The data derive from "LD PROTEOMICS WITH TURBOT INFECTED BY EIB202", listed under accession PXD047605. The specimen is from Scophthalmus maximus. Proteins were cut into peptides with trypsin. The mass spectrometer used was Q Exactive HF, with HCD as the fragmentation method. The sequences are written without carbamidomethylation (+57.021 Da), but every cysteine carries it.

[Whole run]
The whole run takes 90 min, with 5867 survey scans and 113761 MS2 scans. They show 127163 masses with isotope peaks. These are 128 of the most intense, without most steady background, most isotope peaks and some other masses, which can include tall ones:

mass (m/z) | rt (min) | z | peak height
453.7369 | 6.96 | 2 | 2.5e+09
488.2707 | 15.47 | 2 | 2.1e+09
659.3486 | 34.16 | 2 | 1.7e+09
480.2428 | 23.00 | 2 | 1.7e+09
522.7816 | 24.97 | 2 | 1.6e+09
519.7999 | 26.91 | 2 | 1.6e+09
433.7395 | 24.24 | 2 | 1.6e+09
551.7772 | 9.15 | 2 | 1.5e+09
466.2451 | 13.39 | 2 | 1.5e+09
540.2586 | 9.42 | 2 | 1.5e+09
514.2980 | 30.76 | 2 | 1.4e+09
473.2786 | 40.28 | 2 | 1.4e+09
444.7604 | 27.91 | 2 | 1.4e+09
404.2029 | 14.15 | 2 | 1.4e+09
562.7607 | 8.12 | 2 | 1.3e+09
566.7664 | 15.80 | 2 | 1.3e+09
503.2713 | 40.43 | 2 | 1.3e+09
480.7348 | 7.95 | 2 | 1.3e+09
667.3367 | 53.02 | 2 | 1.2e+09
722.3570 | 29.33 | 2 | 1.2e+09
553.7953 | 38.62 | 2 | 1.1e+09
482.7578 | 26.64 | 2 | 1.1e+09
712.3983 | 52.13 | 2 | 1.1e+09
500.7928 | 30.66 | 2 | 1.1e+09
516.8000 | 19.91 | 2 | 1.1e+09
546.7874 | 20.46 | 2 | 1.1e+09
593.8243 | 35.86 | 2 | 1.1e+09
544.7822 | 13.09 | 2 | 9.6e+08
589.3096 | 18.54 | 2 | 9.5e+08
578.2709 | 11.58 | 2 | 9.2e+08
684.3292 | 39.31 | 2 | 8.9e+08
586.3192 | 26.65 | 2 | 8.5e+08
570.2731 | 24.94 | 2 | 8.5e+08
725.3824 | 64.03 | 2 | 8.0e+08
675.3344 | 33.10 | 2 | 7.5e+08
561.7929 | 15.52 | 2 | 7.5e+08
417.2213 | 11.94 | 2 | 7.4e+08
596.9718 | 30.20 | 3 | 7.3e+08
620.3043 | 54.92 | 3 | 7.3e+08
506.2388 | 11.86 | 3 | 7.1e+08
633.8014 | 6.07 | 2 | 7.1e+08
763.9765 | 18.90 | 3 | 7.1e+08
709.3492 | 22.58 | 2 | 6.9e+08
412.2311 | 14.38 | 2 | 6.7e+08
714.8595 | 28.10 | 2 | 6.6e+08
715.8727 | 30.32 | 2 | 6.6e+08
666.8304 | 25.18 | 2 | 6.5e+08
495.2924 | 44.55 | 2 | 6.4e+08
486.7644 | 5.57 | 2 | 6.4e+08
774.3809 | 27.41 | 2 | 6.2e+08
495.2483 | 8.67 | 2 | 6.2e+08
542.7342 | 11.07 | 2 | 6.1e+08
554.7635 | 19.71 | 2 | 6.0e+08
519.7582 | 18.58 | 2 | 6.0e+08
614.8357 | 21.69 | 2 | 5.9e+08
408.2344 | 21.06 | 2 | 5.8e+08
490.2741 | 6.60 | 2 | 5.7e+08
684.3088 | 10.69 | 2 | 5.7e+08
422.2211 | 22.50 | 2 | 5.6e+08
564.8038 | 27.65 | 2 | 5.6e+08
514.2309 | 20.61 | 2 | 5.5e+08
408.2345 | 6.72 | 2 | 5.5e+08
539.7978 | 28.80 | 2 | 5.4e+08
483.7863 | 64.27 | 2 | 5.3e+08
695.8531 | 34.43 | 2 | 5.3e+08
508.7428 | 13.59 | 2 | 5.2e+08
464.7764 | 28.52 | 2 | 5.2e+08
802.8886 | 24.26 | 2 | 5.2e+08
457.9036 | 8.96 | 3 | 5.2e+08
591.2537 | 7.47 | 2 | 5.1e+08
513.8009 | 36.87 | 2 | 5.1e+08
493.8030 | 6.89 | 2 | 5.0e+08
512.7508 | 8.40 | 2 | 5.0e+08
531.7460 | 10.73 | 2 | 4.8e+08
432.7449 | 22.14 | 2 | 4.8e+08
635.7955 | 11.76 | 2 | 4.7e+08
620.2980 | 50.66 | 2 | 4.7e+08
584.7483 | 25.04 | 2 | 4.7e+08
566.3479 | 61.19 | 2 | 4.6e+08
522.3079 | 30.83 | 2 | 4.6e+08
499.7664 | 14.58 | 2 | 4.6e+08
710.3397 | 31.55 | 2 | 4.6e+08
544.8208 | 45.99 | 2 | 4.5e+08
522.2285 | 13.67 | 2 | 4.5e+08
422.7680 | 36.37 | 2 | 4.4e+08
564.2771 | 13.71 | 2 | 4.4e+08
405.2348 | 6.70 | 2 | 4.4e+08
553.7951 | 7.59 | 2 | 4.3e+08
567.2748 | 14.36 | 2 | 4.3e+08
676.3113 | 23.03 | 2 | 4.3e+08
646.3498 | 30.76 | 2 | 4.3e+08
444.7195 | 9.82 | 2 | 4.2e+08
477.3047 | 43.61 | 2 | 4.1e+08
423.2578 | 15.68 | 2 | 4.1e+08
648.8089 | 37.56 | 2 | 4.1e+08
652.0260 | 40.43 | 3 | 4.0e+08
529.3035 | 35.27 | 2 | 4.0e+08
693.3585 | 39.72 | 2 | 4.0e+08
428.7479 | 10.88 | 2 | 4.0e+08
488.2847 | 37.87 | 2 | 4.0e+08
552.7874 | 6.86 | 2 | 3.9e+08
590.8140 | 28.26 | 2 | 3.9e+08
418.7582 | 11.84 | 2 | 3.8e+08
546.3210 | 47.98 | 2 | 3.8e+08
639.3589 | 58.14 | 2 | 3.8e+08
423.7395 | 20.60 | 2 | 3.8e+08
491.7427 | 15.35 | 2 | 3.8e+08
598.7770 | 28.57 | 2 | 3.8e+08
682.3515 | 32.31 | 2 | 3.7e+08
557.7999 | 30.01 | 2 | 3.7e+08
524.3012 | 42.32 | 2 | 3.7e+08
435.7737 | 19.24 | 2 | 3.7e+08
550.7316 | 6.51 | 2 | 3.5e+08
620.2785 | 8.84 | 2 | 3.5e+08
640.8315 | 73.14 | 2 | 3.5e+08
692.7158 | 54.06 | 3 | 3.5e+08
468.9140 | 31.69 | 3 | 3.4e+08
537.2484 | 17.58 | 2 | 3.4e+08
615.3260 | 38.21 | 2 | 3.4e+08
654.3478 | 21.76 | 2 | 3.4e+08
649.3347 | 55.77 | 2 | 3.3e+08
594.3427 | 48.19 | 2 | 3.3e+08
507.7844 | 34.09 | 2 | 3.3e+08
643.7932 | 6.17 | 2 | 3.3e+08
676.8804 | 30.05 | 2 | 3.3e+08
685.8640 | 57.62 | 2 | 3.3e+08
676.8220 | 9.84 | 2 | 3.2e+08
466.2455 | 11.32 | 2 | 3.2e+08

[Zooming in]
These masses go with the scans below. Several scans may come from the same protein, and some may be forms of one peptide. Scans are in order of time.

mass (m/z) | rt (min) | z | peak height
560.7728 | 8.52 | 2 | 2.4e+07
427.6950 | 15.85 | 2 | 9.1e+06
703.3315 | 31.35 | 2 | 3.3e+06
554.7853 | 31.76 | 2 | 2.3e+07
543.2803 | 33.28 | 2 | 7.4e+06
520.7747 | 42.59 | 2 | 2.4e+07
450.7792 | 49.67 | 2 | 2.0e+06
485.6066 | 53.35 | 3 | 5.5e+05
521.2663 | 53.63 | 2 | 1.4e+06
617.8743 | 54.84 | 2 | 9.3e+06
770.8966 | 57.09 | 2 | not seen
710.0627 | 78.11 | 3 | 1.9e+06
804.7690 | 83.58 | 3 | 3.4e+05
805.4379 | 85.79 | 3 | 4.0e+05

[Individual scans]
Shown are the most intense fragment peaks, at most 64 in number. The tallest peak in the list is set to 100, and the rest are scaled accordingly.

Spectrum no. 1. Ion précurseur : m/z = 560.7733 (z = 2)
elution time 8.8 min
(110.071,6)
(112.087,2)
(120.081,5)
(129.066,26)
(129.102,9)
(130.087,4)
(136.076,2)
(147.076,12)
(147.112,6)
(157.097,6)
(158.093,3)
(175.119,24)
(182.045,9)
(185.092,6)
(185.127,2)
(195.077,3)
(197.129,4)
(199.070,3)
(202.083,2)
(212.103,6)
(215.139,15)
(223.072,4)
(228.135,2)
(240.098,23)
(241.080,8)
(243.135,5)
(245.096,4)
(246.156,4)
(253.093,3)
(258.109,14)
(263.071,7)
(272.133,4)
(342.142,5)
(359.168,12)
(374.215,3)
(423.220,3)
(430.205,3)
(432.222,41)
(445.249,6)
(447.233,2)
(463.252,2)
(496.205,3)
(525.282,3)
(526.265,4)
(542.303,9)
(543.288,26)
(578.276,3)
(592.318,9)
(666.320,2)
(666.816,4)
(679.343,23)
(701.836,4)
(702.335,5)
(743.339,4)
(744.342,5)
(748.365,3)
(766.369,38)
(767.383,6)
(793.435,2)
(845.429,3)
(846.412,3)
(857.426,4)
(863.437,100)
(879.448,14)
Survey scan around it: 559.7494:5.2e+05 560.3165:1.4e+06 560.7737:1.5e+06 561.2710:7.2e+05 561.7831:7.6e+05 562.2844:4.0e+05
Proposed peptide: EQPSSFAQAR
P(correct): 99%
Competing matches: nothing close
Assigned peaks: 863.437 is y8, 432.222 is y8++, 175.119 is y1, 240.098 is b2-H2O, 258.109 is b2, 592.318 is y5, 241.080 is b2-NH3, 445.249 is y4, 185.092 is int. PS, 157.097 is int. PS-CO, 120.081 is Imm-F, 246.156 is y2, 158.093 is y1-NH3, 845.429 is y8-H2O, 846.412 is y8-NH3, 423.220 is y8-H2O++, 374.215 is y3, 112.087 is Imm-R-NH3

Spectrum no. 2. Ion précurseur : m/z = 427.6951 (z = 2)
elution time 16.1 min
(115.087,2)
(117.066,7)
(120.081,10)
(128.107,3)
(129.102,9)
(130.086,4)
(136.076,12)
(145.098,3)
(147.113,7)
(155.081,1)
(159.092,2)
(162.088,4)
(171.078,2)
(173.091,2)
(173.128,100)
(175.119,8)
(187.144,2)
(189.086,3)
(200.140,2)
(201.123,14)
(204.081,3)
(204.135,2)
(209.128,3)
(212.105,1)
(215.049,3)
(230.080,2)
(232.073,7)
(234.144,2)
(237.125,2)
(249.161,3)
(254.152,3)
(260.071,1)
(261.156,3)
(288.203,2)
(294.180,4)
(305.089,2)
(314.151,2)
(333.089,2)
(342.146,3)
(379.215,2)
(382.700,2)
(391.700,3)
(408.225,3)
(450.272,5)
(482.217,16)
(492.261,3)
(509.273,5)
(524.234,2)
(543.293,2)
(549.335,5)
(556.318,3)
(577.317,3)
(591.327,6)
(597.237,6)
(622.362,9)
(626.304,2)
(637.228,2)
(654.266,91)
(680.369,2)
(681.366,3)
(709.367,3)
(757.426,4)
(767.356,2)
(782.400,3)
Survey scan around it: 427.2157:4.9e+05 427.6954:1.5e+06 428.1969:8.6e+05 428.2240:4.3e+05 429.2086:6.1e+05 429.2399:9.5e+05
Proposed peptide: SLGDCFR
P(correct): 65%
Competing matches: nothing close
Assigned peaks: 173.128 is a2, 654.266 is y5, 482.217 is y3, 201.123 is b2, 120.081 is Imm-F, 175.119 is y1, 767.356 is y6, 333.089 is int. GDC

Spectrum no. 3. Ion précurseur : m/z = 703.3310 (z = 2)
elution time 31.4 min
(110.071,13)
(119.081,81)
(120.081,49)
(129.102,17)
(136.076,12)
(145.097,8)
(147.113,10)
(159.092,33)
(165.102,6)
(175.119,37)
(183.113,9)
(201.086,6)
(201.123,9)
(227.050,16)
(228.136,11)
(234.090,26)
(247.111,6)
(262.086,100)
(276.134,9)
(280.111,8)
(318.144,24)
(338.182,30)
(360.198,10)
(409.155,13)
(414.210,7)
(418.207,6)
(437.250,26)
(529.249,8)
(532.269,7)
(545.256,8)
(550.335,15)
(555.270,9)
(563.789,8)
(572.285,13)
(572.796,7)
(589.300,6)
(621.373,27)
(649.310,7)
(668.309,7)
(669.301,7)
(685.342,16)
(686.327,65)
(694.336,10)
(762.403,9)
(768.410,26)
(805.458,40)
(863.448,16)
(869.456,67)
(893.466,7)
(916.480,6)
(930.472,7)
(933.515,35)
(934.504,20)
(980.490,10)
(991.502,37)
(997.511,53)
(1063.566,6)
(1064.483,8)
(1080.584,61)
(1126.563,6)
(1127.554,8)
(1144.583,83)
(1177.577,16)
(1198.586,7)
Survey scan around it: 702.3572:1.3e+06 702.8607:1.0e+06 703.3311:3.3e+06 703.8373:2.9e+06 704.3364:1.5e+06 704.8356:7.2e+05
Proposed peptide: TCFQTM(+15.99)ALVYR
P(correct): 99%
Competing matches: nothing close
Assigned peaks: 262.086 is b2, 1144.583 is y9, 869.456 is y7, 1080.584 is y9-CH4SO, 997.511 is y8, 120.081 is Imm-F, 805.458 is y7-CH4SO, 175.119 is y1, 933.515 is y8-CH4SO, 338.182 is y2, 621.373 is y5, 234.090 is a2, 768.410 is y6, 437.250 is y3, 550.335 is y4, 409.155 is b3, 136.076 is Imm-Y, 980.490 is y8-NH3, 276.134 is int. FQ, 563.789 is y9-H2O++, 1127.554 is y9-NH3, 572.796 is y9++, 1126.563 is y9-H2O

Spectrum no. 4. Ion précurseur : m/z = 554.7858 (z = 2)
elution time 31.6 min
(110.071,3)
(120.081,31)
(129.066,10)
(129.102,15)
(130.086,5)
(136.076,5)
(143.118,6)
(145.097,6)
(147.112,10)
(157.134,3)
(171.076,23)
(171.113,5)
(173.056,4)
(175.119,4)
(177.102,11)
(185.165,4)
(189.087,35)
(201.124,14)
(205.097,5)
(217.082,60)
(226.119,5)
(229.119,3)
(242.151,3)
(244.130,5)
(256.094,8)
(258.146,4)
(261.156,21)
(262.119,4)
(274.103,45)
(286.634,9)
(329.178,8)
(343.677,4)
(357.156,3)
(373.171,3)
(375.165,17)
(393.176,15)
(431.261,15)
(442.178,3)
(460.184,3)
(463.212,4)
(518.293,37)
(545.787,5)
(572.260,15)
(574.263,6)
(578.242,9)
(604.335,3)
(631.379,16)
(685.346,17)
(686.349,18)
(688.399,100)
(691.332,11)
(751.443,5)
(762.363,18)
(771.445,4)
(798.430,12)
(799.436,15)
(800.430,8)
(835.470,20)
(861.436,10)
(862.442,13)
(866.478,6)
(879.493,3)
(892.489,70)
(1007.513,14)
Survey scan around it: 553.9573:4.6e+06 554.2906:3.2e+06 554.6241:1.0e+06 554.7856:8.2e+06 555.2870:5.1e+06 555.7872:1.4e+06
Proposed peptide: TDGFGLSGLNK
P(correct): 99%
Competing matches: nothing close
Assigned peaks: 688.399 is y7, 892.489 is y9, 217.082 is b2, 274.103 is b3, 518.293 is y5, 189.087 is a2, 120.081 is Imm-F, 261.156 is y2, 835.470 is y8, 631.379 is y6, 431.261 is y4, 129.102 is y1-H2O, 1007.513 is y10, 201.124 is int. LS, 177.102 is int. GF-CO, 147.112 is y1, 256.094 is b3-H2O, 143.118 is int. GL-CO, 171.113 is int. GL, 130.086 is y1-NH3, 205.097 is int. GF, 244.130 is y2-NH3, 173.056 is int. DG, 258.146 is int. GLS, 262.119 is int. GFG, 460.184 is b5-H2O
Probable second peptide in the scan: RNPM(+15.99)GLIVALDDNSK (3+), giving 463.212 is y4, 572.260 is b5, 578.242 is y5, 685.346 is b6, 762.363 is y7, 798.430 is b7, 861.436 is y8

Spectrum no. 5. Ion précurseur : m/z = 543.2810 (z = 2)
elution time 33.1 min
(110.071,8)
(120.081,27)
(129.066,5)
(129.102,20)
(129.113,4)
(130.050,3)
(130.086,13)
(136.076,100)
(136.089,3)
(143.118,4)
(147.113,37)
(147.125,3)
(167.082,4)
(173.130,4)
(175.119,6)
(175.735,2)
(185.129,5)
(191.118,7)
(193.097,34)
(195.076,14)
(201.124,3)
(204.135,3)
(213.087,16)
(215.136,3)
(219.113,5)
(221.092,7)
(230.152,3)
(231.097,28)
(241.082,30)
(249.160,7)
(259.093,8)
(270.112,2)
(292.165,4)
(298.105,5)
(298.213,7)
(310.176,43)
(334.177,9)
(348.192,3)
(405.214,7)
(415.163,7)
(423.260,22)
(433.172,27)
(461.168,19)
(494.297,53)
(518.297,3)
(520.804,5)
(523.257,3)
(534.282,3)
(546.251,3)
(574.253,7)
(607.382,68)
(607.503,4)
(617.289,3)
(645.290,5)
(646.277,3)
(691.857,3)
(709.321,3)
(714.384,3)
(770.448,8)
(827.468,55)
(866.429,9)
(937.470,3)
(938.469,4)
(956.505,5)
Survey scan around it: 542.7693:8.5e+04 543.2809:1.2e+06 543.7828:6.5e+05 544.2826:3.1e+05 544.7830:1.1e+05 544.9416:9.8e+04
Proposed peptide: EEGYLALYK
P(correct): 99%
Competing matches: nothing close
Assigned peaks: 136.076 is Imm-Y, 607.382 is y5, 827.468 is y7, 494.297 is y4, 310.176 is y2, 147.113 is y1, 193.097 is int. GY-CO, 241.082 is b2-H2O, 231.097 is a2, 423.260 is y3, 129.102 is y1-H2O, 461.168 is b4-H2O, 130.086 is y1-NH3, 334.177 is int. GYL, 770.448 is y6, 259.093 is b2, 221.092 is int. GY, 298.213 is int. LAL, 574.253 is b5-H2O, 405.214 is int. GYLA, 956.505 is y8, 298.105 is b3-H2O, 645.290 is b6-H2O, 185.129 is int. LA, 292.165 is y2-H2O, 348.192 is int. YLA

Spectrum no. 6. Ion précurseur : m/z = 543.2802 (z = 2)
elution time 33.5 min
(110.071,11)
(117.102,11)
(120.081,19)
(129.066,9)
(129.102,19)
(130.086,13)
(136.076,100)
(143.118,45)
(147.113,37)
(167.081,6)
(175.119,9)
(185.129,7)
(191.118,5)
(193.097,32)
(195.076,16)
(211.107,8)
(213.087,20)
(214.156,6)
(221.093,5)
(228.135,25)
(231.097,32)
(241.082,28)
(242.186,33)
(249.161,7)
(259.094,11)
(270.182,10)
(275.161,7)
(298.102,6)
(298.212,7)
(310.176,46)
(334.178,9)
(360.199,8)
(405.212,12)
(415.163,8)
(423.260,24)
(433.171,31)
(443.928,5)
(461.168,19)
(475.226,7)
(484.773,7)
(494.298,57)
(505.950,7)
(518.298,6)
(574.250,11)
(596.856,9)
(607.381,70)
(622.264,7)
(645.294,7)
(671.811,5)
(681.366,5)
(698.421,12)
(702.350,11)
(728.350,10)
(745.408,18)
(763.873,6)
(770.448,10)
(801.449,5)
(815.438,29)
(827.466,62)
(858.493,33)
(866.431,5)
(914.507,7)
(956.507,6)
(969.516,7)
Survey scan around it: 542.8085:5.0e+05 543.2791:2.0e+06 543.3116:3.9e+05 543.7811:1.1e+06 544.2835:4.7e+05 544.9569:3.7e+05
The same precursor as scan 5 and at about the same time. The peaks in common include scan 5's y1, y2, y3, y4, y5, y6, y7 and y8.
Proposed peptide: EEGYLALYK
P(correct): 99%
Competing matches: nothing close
Assigned peaks: 136.076 is Imm-Y, 607.381 is y5, 827.466 is y7, 494.298 is y4, 310.176 is y2, 147.113 is y1, 193.097 is int. GY-CO, 231.097 is a2, 241.082 is b2-H2O, 423.260 is y3, 461.168 is b4-H2O, 129.102 is y1-H2O, 130.086 is y1-NH3, 405.212 is int. GYLA, 574.250 is b5-H2O, 259.094 is b2, 770.448 is y6, 334.178 is int. GYL, 645.294 is b6-H2O, 185.129 is int. LA, 298.212 is int. LAL, 298.102 is b3-H2O, 956.507 is y8, 221.093 is int. GY

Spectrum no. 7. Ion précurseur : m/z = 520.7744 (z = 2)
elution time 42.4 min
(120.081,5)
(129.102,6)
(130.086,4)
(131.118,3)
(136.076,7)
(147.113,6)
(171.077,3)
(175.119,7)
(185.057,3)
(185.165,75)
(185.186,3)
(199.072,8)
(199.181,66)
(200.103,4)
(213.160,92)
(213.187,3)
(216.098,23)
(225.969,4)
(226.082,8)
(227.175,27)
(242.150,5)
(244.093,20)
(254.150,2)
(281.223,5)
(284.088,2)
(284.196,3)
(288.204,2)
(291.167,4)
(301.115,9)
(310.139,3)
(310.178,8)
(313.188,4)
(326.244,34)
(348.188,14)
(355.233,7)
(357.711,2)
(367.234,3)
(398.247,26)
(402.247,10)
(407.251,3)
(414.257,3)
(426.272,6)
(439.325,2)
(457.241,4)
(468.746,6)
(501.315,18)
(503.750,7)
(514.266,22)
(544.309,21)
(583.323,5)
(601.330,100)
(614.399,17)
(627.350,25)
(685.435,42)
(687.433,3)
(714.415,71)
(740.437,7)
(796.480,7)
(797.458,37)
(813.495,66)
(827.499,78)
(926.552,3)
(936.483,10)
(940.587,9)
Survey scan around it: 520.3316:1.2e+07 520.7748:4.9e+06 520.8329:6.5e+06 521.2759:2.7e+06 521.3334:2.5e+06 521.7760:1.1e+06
Proposed peptide: NEGILGFYK
P(correct): 99%
Competing matches: nothing close
Assigned peaks: 797.458 is y7, 627.350 is y5, 216.098 is a2, 514.266 is y4, 244.093 is b2, 301.115 is b3, 310.178 is y2, 226.082 is b2-H2O, 136.076 is Imm-Y, 740.437 is y6, 147.113 is y1, 129.102 is y1-H2O, 120.081 is Imm-F, 457.241 is y3, 130.086 is y1-NH3, 284.088 is b3-NH3
Probable second peptide in the scan: VLLLGPVGSGK (2+), giving 213.160 is b2, 291.167 is y3, 326.244 is b3, 348.188 is y4, 439.325 is b4, 544.309 is y6, 601.330 is y7, 714.415 is y8, 827.499 is y9, 940.587 is y10

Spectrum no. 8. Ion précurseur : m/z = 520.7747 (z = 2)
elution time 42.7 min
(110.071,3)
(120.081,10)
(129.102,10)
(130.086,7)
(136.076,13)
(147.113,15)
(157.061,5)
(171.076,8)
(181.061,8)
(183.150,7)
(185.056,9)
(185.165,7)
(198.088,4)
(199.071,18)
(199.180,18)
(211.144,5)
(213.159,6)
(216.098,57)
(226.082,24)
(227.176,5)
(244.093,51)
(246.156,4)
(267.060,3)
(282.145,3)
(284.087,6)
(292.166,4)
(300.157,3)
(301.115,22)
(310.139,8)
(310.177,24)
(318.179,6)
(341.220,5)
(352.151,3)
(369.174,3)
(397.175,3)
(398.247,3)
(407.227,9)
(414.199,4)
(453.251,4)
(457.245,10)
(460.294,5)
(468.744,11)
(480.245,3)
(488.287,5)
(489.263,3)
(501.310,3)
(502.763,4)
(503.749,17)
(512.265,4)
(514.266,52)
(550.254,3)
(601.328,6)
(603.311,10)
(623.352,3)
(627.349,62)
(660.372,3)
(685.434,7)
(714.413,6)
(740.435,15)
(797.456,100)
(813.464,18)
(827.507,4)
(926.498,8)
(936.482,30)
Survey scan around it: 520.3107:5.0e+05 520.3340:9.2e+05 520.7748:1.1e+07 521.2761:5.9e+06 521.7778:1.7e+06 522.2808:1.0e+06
The same precursor as scan 7 and at about the same time. The peaks in common include that scan's b3, y1, y2, y3, y4, y5, y6 and y7.
Proposed peptide: NEGILGFYK
P(correct): 99%
Competing matches: nothing close
Assigned peaks: 797.456 is y7, 627.349 is y5, 216.098 is a2, 514.266 is y4, 244.093 is b2, 226.082 is b2-H2O, 310.177 is y2, 301.115 is b3, 199.180 is int. IL-CO, 147.113 is y1, 740.435 is y6, 136.076 is Imm-Y, 129.102 is y1-H2O, 457.245 is y3, 120.081 is Imm-F, 926.498 is y8, 130.086 is y1-NH3, 284.087 is b3-NH3, 318.179 is int. LGF, 227.176 is int. IL, 341.220 is int. GILG, 292.166 is y2-H2O, 512.265 is parent-NH3++, 414.199 is b4, 282.145 is int. EGI-H2O, 397.175 is b4-NH3, 300.157 is int. EGI

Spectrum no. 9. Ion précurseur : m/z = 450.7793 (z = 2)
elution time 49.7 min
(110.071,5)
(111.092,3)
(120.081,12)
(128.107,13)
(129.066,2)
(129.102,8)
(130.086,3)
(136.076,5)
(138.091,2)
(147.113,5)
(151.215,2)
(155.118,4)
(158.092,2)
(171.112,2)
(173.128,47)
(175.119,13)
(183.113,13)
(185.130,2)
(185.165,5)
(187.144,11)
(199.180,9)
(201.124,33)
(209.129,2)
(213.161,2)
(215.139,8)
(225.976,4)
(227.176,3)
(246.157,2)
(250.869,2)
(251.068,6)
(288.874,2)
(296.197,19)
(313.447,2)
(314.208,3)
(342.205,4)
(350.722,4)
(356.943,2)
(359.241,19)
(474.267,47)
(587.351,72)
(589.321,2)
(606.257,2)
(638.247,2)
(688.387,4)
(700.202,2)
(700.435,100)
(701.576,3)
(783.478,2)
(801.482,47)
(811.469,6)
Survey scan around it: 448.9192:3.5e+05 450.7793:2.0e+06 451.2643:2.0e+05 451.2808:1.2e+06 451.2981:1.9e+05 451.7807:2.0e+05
Proposed peptide: VTLLDLAR
P(correct): 99%
Competing matches: nothing close
Assigned peaks: 700.435 is y6, 587.351 is y5, 474.267 is y4, 801.482 is y7, 173.128 is a2, 201.124 is b2, 296.197 is b3-H2O, 359.241 is y3, 183.113 is b2-H2O, 175.119 is y1, 187.144 is int. TL-CO, 199.180 is int. LL-CO, 215.139 is int. TL, 342.205 is y6-NH3++, 350.722 is y6++, 314.208 is b3, 227.176 is int. LL, 158.092 is y1-NH3, 246.157 is y2, 783.478 is y7-H2O, 185.130 is int. LA

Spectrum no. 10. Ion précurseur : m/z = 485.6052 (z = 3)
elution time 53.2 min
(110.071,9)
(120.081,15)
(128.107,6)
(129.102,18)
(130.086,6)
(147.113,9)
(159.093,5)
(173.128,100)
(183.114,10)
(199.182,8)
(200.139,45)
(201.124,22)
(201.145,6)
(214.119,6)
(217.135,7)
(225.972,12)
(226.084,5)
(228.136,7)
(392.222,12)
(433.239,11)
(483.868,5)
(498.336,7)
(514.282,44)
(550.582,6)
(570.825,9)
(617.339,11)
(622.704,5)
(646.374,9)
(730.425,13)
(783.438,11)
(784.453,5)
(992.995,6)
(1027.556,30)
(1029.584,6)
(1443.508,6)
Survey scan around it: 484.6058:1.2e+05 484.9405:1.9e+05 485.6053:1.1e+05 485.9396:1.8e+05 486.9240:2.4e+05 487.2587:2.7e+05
Proposed peptide: TVNIPFHLALSDK
P(correct): 99%
Competing matches: nothing close
Assigned peaks: 173.128 is a2, 200.139 is int. NI-CO, 514.282 is y9++, 1027.556 is y9, 201.124 is b2, 129.102 is y1-H2O, 120.081 is Imm-F, 392.222 is y7++, 783.438 is y7, 183.114 is b2-H2O, 110.071 is Imm-H, 646.374 is y6, 147.113 is y1, 570.825 is y10++, 228.136 is int. NI, 130.086 is y1-NH3, 214.119 is int. VN

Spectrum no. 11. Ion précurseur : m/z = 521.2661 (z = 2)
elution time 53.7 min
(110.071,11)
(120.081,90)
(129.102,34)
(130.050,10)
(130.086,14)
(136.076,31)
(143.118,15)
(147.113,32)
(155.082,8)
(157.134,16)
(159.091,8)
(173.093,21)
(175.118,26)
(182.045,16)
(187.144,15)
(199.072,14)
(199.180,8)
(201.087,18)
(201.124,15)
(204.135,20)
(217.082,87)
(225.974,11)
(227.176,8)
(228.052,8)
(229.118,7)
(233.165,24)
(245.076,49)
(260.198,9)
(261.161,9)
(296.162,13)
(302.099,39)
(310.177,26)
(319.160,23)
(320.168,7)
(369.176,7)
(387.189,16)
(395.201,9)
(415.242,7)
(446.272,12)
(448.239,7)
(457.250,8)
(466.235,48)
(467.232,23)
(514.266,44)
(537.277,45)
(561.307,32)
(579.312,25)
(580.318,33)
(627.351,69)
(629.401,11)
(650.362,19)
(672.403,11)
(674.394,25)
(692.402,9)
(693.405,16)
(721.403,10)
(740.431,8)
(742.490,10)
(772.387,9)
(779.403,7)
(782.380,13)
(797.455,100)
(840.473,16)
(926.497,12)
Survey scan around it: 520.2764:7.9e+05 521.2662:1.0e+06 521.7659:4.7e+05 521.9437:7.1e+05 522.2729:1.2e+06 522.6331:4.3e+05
Against scan 8, this peptide measures about 0.98 Da heavier. The peaks in common include that scan's y1, y2, y4, y5, y6, y7 and y8. Moved by the same mass: scan 8's b2 to 245.076, b3 to 302.099.
Proposed peptide: N(+0.98)EGILGFYK
P(correct): 98%
Competing matches: nothing close
Assigned peaks: 797.455 is y7, 120.081 is Imm-F, 217.082 is a2, 627.351 is y5, 245.076 is b2, 514.266 is y4, 302.099 is b3, 129.102 is y1-H2O, 147.113 is y1, 136.076 is Imm-Y, 310.177 is y2, 130.086 is y1-NH3, 926.497 is y8, 228.052 is b2-NH3, 199.180 is int. IL-CO, 740.431 is y6, 227.176 is int. IL

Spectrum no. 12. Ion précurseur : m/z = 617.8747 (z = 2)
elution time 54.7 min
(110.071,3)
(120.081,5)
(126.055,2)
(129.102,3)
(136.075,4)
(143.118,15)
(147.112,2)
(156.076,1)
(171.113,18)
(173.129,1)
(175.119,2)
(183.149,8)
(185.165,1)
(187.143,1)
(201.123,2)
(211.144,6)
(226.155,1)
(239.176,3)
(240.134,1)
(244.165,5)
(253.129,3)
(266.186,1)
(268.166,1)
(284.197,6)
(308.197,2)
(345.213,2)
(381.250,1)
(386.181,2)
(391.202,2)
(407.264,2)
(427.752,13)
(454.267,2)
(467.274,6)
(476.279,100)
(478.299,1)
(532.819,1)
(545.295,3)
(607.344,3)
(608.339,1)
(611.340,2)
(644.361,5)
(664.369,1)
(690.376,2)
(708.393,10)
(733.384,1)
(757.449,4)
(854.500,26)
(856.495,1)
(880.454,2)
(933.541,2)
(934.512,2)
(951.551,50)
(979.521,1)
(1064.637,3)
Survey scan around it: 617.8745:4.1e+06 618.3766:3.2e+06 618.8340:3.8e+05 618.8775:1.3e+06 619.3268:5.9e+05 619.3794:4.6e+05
Proposed peptide: GILPPIVAETPK
P(correct): 99%
Competing matches: nothing close
Assigned peaks: 476.279 is y9++, 951.551 is y9, 854.500 is y8, 171.113 is b2, 143.118 is a2, 427.752 is y8++, 183.149 is int. LP-CO, 284.197 is b3, 467.274 is y9-H2O++, 211.144 is int. LP, 244.165 is y2, 644.361 is y6, 757.449 is y7, 607.344 is int. PPIVAE, 545.295 is y5, 1064.637 is y10, 129.102 is y1-H2O, 933.541 is y9-H2O, 308.197 is int. LPP, 345.213 is y3, 147.112 is y1, 407.264 is int. PPIV, 611.340 is int. PIVAET, 266.186 is b3-H2O, 532.819 is y10++, 478.299 is b5, 381.250 is b4, 226.155 is y2-H2O

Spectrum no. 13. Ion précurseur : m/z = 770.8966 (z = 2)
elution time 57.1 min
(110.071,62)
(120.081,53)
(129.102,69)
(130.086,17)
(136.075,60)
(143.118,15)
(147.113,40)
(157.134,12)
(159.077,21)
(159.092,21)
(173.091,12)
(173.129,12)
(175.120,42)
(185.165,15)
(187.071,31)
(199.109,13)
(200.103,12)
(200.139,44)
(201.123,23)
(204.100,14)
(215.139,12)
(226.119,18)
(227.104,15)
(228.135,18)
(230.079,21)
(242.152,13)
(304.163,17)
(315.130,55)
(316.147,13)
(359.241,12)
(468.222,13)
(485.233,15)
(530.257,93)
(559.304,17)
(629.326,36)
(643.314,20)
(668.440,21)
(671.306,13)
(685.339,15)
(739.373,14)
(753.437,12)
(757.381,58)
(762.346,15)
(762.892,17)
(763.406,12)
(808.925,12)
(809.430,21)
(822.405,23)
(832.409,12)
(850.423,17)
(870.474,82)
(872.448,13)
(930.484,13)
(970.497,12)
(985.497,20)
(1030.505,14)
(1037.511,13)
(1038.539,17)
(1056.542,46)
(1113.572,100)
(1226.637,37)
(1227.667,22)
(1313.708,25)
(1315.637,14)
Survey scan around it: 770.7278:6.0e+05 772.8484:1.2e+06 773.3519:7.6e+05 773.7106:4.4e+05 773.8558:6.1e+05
Proposed peptide: DAQLGWLQVPEER
P(correct): 90%
Competing matches: nothing close
Assigned peaks: 1113.572 is y9, 530.257 is y4, 870.474 is y7, 757.381 is y6, 315.130 is b3, 1056.542 is y8, 200.139 is int. QV-CO, 175.120 is y1, 1226.637 is y10, 629.326 is y5, 187.071 is b2, 159.092 is Imm-W, 159.077 is a2, 228.135 is int. QV, 304.163 is y2, 1038.539 is y8-H2O, 227.104 is int. PE, 485.233 is b5, 739.373 is y6-H2O, 242.152 is int. QL, 671.306 is b6, 199.109 is int. PE-CO, 200.103 is int. AQ

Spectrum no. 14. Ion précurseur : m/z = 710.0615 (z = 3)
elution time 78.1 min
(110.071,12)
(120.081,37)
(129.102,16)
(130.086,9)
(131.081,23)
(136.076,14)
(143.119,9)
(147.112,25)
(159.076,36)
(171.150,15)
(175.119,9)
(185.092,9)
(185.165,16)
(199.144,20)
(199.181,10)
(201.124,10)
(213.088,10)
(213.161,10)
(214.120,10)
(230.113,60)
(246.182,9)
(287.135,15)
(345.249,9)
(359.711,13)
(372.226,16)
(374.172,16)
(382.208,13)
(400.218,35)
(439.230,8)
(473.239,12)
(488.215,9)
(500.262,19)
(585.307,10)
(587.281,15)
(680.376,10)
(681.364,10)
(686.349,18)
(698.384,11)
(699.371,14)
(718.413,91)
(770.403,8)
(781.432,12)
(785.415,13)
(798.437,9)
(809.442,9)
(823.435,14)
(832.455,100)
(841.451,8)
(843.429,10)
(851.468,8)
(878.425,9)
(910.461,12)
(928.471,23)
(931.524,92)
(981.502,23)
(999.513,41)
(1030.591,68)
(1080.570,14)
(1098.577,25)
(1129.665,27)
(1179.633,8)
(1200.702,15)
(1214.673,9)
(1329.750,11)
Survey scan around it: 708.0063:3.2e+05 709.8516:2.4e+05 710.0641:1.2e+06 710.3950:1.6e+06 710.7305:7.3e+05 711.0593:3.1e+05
Proposed peptide: SAAGLGAGLTEAVVVNPFEVVK
P(correct): 99%
Competing matches: nothing close
Assigned peaks: 832.455 is y7, 931.524 is y8, 718.413 is y6, 1030.591 is y9, 230.113 is b3, 999.513 is b12, 120.081 is Imm-F, 159.076 is b2, 400.218 is b5, 1129.665 is y10, 147.112 is y1, 1098.577 is b13, 981.502 is b12-H2O, 131.081 is a2, 928.471 is b11, 199.144 is int. VV, 129.102 is y1-H2O, 372.226 is a5, 374.172 is int. PFE, 171.150 is int. VV-CO, 287.135 is b4, 1200.702 is y11, 1080.570 is b13-H2O, 359.711 is y6++, 382.208 is b5-H2O, 473.239 is int. PFEV, 910.461 is b11-H2O, 698.384 is b9, 1329.750 is y12, 214.120 is int. VN, 585.307 is b8, 680.376 is b9-H2O, 488.215 is int. NPFE, 345.249 is y3, 246.182 is y2, 130.086 is y1-NH3, 439.230 is b6-H2O, 1179.633 is b14-H2O

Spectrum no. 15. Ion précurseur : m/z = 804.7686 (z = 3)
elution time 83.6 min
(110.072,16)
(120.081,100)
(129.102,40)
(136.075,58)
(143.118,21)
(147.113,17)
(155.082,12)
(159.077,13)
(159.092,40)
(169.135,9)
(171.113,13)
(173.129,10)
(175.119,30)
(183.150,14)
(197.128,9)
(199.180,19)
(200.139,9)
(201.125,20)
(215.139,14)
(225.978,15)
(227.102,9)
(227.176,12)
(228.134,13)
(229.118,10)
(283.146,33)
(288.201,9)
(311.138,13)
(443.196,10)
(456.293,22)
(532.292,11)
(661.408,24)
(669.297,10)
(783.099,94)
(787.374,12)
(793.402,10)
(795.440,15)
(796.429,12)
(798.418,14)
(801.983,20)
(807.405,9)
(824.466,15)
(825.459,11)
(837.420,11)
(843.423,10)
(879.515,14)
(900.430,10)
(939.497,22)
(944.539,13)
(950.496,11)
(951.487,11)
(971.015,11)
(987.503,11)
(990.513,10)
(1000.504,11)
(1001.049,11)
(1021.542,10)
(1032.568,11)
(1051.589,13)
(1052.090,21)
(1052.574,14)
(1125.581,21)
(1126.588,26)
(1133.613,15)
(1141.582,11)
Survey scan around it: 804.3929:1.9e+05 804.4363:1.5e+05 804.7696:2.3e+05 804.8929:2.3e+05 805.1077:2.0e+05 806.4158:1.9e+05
Proposed peptide: FYTENGVLLLAQLLHEDPALR
P(correct): 90%
Competing matches: nothing close
Assigned peaks: 120.081 is Imm-F, 136.075 is Imm-Y, 283.146 is a2, 175.119 is y1, 456.293 is y4, 1052.090 is y19++ isotope, 110.072 is Imm-H, 879.515 is y16++, 1051.589 is y19++, 311.138 is b2, 950.496 is y8, 837.420 is y7, 1001.049 is y18++, 532.292 is y9++, 288.201 is y2

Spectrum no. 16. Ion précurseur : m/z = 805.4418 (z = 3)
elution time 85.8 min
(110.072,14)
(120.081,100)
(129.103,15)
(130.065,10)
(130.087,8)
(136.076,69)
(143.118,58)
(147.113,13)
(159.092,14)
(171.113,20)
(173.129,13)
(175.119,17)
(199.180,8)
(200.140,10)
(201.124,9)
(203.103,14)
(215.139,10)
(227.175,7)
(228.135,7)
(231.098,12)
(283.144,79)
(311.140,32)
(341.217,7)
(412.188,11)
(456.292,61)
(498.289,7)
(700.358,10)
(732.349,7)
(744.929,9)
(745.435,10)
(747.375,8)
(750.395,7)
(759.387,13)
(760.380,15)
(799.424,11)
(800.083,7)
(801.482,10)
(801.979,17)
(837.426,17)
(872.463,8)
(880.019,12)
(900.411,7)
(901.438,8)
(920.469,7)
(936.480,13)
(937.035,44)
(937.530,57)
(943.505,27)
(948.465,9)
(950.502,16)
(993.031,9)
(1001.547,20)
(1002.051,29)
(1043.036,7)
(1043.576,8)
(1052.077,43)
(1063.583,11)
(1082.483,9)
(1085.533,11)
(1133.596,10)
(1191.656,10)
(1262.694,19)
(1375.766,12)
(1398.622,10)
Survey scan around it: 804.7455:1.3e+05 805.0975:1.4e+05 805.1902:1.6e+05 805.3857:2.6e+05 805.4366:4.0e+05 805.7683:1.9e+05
Proposed peptide: FYTEN(+0.98)GVLLLAQLLHEDPALR with an M+1 precursor
P(correct): 90%
Competing matches: nothing close
Assigned peaks: 120.081 is Imm-F, 283.144 is a2, 136.076 is Imm-Y, 456.292 is y4, 937.530 is y17++ isotope, 937.035 is y17++, 1052.077 is y19++, 311.140 is b2, 1002.051 is y18++ isotope, 1001.547 is y18++, 1262.694 is y11, 837.426 is y7, 175.119 is y1, 801.979 is y14++ isotope, 950.502 is y8, 203.103 is int. TE-CO, 110.072 is Imm-H, 1375.766 is y12, 231.098 is int. TE, 799.424 is parent-NH3+++, 412.188 is b3, 1063.583 is y9, 1191.656 is y10, 1133.596 is y20++, 745.435 is y13++ isotope, 700.358 is y6, 801.482 is y14++, 993.031 is y18-NH3++, 744.929 is y13++, 1043.576 is y19-NH3++, 199.180 is int. LL-CO, 227.175 is int. LL

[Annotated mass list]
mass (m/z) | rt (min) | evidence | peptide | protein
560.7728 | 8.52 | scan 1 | EQPSSFAQAR | SLC25A21
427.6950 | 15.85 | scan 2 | SLGDCFR (uncertain) | SLC25A21, if the peptide is right
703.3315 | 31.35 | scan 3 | TCFQTM(+15.99)ALVYR | SLC25A21
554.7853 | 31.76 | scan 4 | TDGFGLSGLNK | SLC25A21
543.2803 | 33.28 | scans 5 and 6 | EEGYLALYK | SLC25A21
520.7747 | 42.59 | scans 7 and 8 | NEGILGFYK | SLC25A21
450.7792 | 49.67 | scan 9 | VTLLDLAR | Putative rab3 GTPase-activating protein non-catalytic subunit (A0A2U9CL54)
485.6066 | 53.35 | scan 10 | TVNIPFHLALSDK | Putative rab3 GTPase-activating protein non-catalytic subunit (A0A2U9CL54)
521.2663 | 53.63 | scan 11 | N(+0.98)EGILGFYK | SLC25A21
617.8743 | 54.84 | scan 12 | GILPPIVAETPK | SLC25A21
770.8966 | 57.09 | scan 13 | DAQLGWLQVPEER | Putative rab3 GTPase-activating protein non-catalytic subunit (A0A2U9CL54)
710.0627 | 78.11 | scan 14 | SAAGLGAGLTEAVVVNPFEVVK | SLC25A21
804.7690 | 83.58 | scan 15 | FYTENGVLLLAQLLHEDPALR | Putative rab3 GTPase-activating protein non-catalytic subunit (A0A2U9CL54)
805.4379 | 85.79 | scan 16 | FYTEN(+0.98)GVLLLAQLLHEDPALR with an M+1 precursor | Putative rab3 GTPase-activating protein non-catalytic subunit (A0A2U9CL54)

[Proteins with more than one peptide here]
- Scans 1, 3, 4, 5, 6, 7, 8, 11, 12 and 14: 7 peptides of Mitochondrial 2-oxodicarboxylate carrier (SLC25A21, A0A8D3AP35). These scans cover residues 116-136, 163-184, 196-205, 210-220 and 299-318 of its 349 residues. Scan 2 may belong here too.
- Scans 9, 10, 13, 15 and 16: 4 peptides of Putative rab3 GTPase-activating protein non-catalytic subunit (SMAX5B_015987, A0A2U9CL54). These scans cover residues 171-191, 413-420, 432-444 and 532-544 of its 1390 residues.